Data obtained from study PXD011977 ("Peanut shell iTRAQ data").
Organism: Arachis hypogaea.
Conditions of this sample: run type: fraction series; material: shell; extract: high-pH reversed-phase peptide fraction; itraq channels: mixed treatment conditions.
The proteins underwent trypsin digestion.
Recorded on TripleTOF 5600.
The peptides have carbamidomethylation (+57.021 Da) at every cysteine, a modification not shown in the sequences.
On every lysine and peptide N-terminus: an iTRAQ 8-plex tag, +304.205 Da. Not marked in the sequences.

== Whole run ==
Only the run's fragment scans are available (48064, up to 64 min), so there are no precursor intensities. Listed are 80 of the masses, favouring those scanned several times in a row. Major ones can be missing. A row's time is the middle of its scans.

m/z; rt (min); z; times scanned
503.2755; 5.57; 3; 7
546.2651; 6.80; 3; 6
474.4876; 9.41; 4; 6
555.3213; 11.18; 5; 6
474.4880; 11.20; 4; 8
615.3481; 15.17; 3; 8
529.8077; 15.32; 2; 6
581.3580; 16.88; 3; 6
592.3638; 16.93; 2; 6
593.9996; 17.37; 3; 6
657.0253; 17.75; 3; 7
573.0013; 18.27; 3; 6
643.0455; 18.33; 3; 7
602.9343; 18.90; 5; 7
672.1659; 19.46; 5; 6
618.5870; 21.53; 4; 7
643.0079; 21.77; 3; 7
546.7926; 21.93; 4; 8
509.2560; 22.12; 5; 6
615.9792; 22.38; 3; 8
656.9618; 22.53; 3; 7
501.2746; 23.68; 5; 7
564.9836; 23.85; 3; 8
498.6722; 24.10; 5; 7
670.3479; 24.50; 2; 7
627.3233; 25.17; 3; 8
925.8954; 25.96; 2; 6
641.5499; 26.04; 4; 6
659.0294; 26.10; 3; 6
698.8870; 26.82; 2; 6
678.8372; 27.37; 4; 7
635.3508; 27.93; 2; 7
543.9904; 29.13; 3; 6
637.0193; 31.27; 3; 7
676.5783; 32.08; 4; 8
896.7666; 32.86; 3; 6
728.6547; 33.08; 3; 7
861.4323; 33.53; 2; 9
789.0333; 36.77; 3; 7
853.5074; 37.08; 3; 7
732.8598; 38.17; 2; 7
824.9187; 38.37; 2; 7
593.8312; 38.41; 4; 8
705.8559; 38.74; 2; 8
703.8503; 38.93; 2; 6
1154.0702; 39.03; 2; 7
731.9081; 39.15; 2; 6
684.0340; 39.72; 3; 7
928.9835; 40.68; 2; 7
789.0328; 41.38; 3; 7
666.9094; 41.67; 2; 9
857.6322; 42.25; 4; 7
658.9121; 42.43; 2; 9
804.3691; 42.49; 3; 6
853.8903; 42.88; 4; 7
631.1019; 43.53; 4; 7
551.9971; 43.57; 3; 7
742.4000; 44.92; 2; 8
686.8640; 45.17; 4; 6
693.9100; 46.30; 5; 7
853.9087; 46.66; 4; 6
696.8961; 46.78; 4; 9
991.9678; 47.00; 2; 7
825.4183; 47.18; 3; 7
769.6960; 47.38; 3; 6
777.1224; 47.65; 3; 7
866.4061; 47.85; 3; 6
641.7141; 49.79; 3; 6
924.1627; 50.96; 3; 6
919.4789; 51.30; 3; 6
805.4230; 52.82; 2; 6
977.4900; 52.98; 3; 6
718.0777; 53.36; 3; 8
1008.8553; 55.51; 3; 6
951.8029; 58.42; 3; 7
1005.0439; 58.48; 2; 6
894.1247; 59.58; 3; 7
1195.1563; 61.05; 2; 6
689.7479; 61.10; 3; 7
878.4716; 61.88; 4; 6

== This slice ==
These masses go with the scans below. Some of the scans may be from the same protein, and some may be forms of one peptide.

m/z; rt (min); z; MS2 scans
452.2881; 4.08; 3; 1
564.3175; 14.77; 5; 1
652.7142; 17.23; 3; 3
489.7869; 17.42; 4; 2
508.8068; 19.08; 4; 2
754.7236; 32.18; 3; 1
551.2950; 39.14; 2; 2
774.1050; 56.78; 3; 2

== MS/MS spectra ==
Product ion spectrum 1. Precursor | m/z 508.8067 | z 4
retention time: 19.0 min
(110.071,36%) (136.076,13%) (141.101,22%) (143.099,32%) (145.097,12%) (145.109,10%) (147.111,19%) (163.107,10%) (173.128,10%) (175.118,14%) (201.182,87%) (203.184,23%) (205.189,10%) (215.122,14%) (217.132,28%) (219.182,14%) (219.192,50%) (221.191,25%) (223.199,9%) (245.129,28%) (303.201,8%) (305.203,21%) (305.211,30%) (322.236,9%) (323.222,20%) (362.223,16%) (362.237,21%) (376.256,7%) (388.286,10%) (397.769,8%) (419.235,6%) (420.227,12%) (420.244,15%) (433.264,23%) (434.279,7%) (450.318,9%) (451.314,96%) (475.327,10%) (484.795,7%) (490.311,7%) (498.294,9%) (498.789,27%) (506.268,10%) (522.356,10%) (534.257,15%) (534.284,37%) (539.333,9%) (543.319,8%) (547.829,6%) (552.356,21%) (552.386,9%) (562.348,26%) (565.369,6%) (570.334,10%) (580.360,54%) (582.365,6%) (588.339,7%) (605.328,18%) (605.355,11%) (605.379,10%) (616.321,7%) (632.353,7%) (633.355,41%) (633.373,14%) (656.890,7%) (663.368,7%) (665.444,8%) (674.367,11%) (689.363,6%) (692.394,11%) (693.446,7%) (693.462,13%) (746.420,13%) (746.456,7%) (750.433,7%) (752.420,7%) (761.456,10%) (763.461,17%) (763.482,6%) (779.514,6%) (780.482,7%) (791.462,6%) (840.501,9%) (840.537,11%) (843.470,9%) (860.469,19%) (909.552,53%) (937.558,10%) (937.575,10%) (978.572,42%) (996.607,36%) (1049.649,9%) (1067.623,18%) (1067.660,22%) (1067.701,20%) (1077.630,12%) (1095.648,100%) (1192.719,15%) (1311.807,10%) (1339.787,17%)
Fragment ions: y1 451.31 | y2 580.36 | y3 693.45 | y4 840.50 | y5 937.56 | b1 362.24 | b2 2+ 397.77 | b3 909.55 | b4 996.61 | b5 1095.65 | b6 1192.72 | b7 1339.79 | b9 2+ 791.46 | y2-H2O 562.35 | b4-H2O 978.57 | b5-H2O 1077.63 | b5-H2O 2+ 539.33 | b6-NH3 2+ 588.34 | a5 1067.66 | tag ion 305.21
Best hit: GKDSVPFLEK [confident]
Protein: Aminomethyltransferase (Ahy_B04g069470, A0A444ZCQ0)

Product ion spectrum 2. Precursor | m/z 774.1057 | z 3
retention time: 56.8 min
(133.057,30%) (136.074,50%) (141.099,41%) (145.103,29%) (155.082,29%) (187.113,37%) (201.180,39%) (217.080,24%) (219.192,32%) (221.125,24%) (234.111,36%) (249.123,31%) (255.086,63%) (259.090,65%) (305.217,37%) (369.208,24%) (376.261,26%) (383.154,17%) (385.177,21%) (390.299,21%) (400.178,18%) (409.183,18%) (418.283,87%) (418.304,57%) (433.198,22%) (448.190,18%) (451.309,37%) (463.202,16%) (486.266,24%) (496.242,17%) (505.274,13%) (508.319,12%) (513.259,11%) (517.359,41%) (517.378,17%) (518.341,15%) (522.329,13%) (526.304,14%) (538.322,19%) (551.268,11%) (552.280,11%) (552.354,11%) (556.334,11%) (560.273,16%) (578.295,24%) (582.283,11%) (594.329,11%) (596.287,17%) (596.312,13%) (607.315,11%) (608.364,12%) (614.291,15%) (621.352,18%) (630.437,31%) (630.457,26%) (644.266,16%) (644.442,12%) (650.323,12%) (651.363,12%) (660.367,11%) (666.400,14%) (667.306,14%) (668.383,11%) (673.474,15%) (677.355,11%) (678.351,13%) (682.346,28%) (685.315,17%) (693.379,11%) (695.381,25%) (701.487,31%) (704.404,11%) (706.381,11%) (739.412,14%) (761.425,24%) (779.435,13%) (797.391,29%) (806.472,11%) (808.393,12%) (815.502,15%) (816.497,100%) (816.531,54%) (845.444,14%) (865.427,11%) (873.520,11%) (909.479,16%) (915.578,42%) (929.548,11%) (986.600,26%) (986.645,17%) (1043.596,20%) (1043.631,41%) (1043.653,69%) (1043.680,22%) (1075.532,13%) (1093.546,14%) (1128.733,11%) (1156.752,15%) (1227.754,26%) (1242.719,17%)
Fragment ions: y1 133.06 | y2 234.11 | y11 1093.55 | b1 418.30 | b2 517.36 | b3 630.46 | b4 701.49 | b5 816.50 | b6 915.58 | b7 986.60 | b8 1043.63 | b10 1227.75 | y2-NH3 217.08 | y6-NH3 677.36 | y11-H2O 1075.53 | a1 390.30 | int. PGTGS 400.18
Best hit: LVIADVAGLAPGTGSLTVFTN [confident]
Protein: Aminomethyltransferase (Ahy_B04g069470, A0A444ZCQ0)

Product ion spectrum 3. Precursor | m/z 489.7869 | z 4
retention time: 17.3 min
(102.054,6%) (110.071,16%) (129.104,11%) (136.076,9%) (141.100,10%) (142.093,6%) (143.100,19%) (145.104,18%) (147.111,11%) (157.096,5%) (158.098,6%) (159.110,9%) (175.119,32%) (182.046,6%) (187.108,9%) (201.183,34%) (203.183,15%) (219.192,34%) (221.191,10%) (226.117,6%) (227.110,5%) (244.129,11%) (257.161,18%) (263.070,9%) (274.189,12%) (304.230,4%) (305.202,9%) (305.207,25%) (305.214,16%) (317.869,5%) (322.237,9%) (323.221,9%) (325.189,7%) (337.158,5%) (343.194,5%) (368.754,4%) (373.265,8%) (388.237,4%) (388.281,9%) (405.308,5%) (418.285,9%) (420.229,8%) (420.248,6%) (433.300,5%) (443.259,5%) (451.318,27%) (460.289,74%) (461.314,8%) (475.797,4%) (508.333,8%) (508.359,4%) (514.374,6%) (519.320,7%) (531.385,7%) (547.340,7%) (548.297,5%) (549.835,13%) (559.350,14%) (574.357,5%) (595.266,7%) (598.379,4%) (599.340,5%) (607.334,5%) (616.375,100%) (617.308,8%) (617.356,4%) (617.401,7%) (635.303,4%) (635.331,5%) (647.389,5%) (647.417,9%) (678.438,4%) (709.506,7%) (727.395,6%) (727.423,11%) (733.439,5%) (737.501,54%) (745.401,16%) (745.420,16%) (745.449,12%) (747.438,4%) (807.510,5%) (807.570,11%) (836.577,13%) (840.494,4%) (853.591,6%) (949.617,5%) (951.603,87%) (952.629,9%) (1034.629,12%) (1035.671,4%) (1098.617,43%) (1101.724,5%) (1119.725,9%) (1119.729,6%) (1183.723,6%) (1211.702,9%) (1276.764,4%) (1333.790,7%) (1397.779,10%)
Fragment ions: y1 175.12 | y2 274.19 | y4 460.29 | y5 559.35 | y6 616.38 | y7 745.42 | b1 737.50 | b2 836.58 | b3 951.60 | b4 2+ 549.84 | b7 1397.78 | y2-NH3 257.16 | y4-NH3 443.26 | y6-NH3 599.34 | y7-H2O 727.42 | y8-H2O 840.49 | b6-CH4SO 1276.76 | b7-CH4SO 1333.79 | a1 709.51 | int. GVS-H2O 226.12 | int. GVS 244.13 | int. GVSV 343.19 | imm. E 102.05 | tag ion 305.21
Best hit: KVDM(ox)LEGVSVVR [confident]
Protein: Large ribosomal subunit protein uL6 alpha-beta domain-containing protein (Ahy_A07g032993, A0A444YAE6)

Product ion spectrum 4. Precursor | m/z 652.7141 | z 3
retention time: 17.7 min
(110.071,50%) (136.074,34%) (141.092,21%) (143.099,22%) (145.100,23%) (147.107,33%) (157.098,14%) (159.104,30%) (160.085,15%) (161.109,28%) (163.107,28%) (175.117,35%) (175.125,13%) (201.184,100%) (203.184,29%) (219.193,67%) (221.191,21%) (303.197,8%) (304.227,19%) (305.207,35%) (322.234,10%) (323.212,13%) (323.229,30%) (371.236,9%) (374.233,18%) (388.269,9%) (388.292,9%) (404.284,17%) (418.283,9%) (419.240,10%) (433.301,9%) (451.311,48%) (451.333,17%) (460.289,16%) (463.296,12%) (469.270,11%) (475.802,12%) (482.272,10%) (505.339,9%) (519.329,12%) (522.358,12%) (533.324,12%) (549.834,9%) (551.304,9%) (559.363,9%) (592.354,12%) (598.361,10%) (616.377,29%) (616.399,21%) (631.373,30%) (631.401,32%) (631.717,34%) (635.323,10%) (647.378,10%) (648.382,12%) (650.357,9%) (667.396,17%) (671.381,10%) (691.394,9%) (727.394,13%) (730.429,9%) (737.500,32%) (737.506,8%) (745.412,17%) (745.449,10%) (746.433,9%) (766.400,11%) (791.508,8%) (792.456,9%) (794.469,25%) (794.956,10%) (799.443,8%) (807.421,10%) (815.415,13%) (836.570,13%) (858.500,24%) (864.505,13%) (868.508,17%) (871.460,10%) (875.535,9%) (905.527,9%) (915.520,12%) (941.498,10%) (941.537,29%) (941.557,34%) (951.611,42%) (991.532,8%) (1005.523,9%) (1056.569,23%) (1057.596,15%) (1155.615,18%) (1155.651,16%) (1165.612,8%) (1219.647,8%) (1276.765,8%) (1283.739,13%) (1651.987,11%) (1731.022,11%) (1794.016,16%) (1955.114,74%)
Same neutral mass as scan 3, in a different charge state and at about the same time. The peaks in common include that scan's b2, b3, b4 2+, y1, y4, y5, y6 and y7.
Fragment ions: y1 175.12 | y4 460.29 | y5 559.36 | y6 616.38 | y7 745.41 | y8 858.50 | y9 1005.52 | y11 1219.65 | b1 737.51 | b2 836.57 | b3 951.61 | b4 2+ 549.83 | b9 2+ 792.46 | y6-H2O 598.36 | y9-CH4SO 941.54 | y10-CH4SO 1056.57 | b6-CH4SO 1276.77
Best hit: KVDM(ox)LEGVSVVR [fairly confident]
Protein: Large ribosomal subunit protein uL6 alpha-beta domain-containing protein (Ahy_A07g032993, A0A444YAE6)

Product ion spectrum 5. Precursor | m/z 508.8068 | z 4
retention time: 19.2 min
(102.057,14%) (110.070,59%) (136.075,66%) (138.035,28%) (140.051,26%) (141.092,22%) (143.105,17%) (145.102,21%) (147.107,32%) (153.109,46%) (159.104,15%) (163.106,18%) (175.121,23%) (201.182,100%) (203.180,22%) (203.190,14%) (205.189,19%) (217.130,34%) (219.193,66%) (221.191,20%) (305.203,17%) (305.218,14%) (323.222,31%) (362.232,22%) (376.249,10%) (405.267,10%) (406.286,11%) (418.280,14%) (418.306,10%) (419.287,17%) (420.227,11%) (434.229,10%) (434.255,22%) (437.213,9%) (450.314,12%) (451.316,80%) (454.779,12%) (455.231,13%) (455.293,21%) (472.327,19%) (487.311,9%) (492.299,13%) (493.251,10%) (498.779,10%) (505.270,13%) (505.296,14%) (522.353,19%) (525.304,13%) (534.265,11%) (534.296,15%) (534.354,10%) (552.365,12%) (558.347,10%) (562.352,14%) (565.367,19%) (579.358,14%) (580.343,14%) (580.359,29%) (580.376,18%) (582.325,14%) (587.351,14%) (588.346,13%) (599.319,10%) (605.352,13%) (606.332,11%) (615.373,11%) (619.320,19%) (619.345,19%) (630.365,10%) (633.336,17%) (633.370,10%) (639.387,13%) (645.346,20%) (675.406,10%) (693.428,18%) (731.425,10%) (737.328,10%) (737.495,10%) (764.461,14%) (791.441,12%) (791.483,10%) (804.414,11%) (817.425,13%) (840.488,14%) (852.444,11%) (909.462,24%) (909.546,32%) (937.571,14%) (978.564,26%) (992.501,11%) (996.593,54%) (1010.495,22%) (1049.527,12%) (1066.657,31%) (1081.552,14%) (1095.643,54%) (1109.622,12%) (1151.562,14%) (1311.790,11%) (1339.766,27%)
Same precursor as scan 1 and at about the same time. The peaks in common include scan 1's b1, b3, b4, b5, b7, y1, y2 and y5.
Fragment ions: y1 451.32 | y2 580.36 | y3 693.43 | y5 937.57 | b1 362.23 | b3 909.55 | b3 2+ 455.29 | b4 996.59 | b5 1095.64 | b7 1339.77 | b9 2+ 791.44 | y2-H2O 562.35 | b4-H2O 978.56 | b6-NH3 2+ 588.35 | a7 1311.79
Best hit: GKDSVPFLEK [confident]
Protein: Aminomethyltransferase (Ahy_B04g069470, A0A444ZCQ0)

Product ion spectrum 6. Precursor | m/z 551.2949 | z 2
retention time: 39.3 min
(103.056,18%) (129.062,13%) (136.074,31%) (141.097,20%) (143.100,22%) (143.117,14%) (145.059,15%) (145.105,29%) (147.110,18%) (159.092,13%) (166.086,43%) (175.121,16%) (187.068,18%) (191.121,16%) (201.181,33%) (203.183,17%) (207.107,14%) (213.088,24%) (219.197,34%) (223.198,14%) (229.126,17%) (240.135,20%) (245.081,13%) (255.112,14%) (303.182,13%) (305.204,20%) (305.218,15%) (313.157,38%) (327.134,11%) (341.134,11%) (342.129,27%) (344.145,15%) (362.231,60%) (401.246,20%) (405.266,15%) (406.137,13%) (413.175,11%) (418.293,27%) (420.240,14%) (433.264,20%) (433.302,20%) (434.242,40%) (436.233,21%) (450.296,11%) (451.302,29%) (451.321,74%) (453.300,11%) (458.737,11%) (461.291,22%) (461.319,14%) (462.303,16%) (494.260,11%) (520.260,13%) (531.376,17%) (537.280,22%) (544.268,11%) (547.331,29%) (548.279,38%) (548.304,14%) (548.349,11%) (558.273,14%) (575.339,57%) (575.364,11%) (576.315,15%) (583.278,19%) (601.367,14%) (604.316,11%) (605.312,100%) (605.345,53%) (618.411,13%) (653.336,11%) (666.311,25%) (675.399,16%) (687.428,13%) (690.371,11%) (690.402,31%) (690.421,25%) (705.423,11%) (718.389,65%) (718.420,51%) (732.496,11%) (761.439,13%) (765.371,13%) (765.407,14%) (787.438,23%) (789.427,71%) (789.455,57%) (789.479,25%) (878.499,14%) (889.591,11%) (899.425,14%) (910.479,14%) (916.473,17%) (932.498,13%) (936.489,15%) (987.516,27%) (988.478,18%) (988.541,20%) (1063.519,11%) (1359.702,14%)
Fragment ions: nothing assigned
Best hit: none found

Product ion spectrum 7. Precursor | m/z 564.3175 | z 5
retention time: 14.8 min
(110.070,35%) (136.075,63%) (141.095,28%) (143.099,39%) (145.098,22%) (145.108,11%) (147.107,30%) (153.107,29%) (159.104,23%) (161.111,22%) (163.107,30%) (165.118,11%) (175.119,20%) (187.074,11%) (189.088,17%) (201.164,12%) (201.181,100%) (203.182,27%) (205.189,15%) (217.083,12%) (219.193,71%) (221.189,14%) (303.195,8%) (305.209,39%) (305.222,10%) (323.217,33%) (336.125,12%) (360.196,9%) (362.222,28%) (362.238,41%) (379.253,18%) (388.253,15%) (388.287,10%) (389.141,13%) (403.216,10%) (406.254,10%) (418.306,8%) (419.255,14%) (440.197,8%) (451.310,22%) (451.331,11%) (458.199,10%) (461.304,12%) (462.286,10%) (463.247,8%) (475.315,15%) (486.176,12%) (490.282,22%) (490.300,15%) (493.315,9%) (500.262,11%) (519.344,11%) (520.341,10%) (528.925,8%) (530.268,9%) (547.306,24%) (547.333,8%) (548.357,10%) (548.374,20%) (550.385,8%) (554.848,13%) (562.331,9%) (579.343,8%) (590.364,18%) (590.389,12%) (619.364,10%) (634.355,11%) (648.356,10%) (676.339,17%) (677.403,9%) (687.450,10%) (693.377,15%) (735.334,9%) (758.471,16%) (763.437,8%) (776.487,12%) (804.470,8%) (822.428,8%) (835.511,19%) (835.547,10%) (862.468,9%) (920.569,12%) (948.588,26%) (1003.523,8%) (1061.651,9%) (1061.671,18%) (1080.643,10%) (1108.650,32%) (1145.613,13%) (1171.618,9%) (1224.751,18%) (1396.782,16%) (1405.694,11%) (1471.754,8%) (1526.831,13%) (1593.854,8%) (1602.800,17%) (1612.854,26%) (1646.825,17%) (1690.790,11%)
Fragment ions: y1 451.31 | y2 548.37 | y4 835.51 | y5 948.59 | y6 1061.67 | y7 1224.75 | y9 1396.78 | y11 1612.85 | b1 362.24 | b2 490.30 | b3 547.31 | b4 676.34 | b5 1108.65 | b10 1593.85 | y3-NH3 687.45 | a2 462.29 | a4 648.36 | int. PSEGD 486.18 | int. GEK 619.36 | imm. Y 136.08 | tag ion 305.21
Best hit: GQGEKPSEGDYLIMRPK [confident]
Protein: U3 small nucleolar RNA-associated protein 15 C-terminal domain-containing protein (Ahy_A02g005123, A0A445E629)

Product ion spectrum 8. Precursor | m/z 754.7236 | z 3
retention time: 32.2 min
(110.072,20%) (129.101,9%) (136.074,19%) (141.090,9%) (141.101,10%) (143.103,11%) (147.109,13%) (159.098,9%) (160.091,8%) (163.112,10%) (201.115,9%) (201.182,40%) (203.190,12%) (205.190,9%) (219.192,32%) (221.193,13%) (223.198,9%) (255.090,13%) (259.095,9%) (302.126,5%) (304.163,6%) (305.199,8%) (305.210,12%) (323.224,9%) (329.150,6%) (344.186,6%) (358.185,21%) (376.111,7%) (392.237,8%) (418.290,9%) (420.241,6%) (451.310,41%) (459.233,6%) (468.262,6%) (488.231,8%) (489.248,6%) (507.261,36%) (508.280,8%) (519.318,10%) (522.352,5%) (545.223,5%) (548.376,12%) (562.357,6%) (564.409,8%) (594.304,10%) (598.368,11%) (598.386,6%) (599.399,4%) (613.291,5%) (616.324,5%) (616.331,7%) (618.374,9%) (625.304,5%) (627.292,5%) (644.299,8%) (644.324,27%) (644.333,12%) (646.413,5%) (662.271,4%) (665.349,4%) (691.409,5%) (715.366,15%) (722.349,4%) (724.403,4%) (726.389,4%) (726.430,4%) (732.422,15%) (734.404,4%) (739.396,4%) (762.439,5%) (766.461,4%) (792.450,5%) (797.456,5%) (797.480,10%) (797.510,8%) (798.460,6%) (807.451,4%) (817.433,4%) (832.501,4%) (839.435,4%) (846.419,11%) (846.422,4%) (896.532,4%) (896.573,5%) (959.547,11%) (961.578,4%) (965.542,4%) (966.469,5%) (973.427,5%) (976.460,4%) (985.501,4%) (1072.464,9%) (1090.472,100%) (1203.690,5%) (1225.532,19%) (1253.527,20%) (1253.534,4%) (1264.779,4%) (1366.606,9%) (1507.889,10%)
Fragment ions: y1 451.31 | y2 598.39 | y4 797.48 | b1 392.24 | b3 644.33 | b4 715.37 | b4 2+ 358.19 | b5 846.42 | b6 2+ 488.23 | b7 1090.47 | b8 1253.53 | b9 1366.61 | b7-H2O 1072.46 | a3 616.33 | imm. H 110.07 | imm. Y 136.07 | tag ion 305.21
Best hit: SDHAMEDYLVAQFK [confident]
Protein: protein-serine/threonine phosphatase (Ahy_B03g066170, A0A445A3G6)

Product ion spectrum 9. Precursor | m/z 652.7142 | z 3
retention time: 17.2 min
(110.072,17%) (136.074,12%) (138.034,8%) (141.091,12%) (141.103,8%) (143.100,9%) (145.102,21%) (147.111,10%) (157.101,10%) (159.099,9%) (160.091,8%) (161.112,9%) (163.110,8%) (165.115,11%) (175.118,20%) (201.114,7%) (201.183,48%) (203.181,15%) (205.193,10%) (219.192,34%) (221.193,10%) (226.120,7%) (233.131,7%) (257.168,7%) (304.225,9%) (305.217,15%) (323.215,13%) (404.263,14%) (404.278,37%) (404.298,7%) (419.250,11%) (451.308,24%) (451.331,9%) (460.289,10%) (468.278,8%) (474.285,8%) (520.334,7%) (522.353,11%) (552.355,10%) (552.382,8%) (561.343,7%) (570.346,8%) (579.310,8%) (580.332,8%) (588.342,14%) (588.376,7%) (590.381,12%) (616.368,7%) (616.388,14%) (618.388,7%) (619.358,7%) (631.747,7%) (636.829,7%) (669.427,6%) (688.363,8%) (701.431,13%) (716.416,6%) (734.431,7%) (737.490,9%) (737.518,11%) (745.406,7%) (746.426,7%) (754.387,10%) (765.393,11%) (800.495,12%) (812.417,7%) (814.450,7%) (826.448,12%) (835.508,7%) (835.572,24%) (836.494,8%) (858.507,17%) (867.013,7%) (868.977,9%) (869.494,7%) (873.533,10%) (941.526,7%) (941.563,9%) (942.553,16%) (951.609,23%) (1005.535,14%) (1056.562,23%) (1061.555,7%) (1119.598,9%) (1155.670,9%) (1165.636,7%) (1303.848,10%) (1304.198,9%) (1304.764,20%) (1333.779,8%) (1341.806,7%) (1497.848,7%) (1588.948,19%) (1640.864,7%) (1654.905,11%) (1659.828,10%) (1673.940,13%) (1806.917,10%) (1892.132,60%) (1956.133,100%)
Same precursor as scan 4 and at about the same time. The peaks in common include that scan's b1, b3, y1, y4, y6, y7, y8 and y9.
Fragment ions: y1 175.12 | y4 460.29 | y6 616.37 | y7 745.41 | y8 858.51 | y9 1005.54 | b1 737.52 | b3 951.61 | y10-CH4SO 1056.56 | precursor 1956.13
Best hit: KVDM(ox)LEGVSVVR [fairly confident]
Protein: Large ribosomal subunit protein uL6 alpha-beta domain-containing protein (Ahy_A07g032993, A0A444YAE6)

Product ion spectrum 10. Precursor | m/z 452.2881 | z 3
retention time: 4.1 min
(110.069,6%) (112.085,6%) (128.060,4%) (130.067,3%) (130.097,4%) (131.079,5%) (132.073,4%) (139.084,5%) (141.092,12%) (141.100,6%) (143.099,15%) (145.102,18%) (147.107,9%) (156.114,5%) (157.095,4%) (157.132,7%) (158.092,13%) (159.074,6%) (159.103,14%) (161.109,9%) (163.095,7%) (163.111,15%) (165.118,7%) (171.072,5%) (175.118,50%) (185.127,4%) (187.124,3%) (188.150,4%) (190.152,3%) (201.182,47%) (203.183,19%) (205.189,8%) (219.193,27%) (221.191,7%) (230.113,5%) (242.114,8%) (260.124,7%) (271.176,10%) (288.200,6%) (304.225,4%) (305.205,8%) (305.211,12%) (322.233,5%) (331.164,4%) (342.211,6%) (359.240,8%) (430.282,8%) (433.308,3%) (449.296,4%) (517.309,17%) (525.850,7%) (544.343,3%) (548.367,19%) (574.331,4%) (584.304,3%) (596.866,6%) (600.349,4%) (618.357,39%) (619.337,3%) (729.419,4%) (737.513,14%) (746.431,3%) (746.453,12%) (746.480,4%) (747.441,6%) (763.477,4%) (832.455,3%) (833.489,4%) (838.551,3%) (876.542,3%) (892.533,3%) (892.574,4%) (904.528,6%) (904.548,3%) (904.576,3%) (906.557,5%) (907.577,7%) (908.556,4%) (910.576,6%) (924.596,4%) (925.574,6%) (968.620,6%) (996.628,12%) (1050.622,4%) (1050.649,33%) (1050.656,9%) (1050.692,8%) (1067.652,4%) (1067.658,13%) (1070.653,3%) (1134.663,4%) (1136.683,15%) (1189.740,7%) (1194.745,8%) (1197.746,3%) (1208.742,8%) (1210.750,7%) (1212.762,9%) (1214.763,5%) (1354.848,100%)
Fragment ions: y1 175.12 | y2 288.20 | y3 359.24 | y4 430.28 | y5 517.31 | y6 618.36 | b1 737.51 | b2 838.55 | b4 996.63 | b5 1067.66 | y1-NH3 158.09 | y2-NH3 271.18 | y3-NH3 342.21 | y6-H2O 600.35 | b3-H2O 907.58 | b3-NH3 908.56 | b5-NH3 1050.65 | int. SAA 230.11 | int. TSA-H2O 242.11 | int. TSA 260.12 | int. TSAA 331.16 | imm. R-NH3 112.09 | tag ion 305.21
Best hit: KTSAAIR [confident]
Protein: Large ribosomal subunit protein uL6 alpha-beta domain-containing protein (Ahy_A07g032993, A0A444YAE6)

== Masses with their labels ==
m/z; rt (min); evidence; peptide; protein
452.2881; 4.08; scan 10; KTSAAIR; Large ribosomal subunit protein uL6 alpha-beta domain-containing protein (A0A444YAE6)
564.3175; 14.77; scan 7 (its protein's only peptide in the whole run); GQGEKPSEGDYLIMRPK; U3 small nucleolar RNA-associated protein 15 C-terminal domain-containing protein (A0A445E629) (rests on one peptide)
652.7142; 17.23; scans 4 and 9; KVDM(ox)LEGVSVVR; Large ribosomal subunit protein uL6 alpha-beta domain-containing protein (A0A444YAE6)
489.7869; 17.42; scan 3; KVDM(ox)LEGVSVVR; Large ribosomal subunit protein uL6 alpha-beta domain-containing protein (A0A444YAE6)
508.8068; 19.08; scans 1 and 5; GKDSVPFLEK; Aminomethyltransferase (A0A444ZCQ0)
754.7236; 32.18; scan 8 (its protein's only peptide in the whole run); SDHAMEDYLVAQFK; protein-serine/threonine phosphatase (A0A445A3G6) (rests on one peptide)
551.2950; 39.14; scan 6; unknown; -
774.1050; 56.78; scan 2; LVIADVAGLAPGTGSLTVFTN; Aminomethyltransferase (A0A444ZCQ0)

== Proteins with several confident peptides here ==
- Scans 1, 2 and 5: 2 peptides of Aminomethyltransferase (Ahy_B04g069470, A0A444ZCQ0). These scans cover residues 93-123 of its 407 residues.
- Scans 3, 4, 9 and 10: 2 peptides of Large ribosomal subunit protein uL6 alpha-beta domain-containing protein (Ahy_A07g032993, A0A444YAE6). These scans cover residues 67-73 and 127-138 of its 193 residues.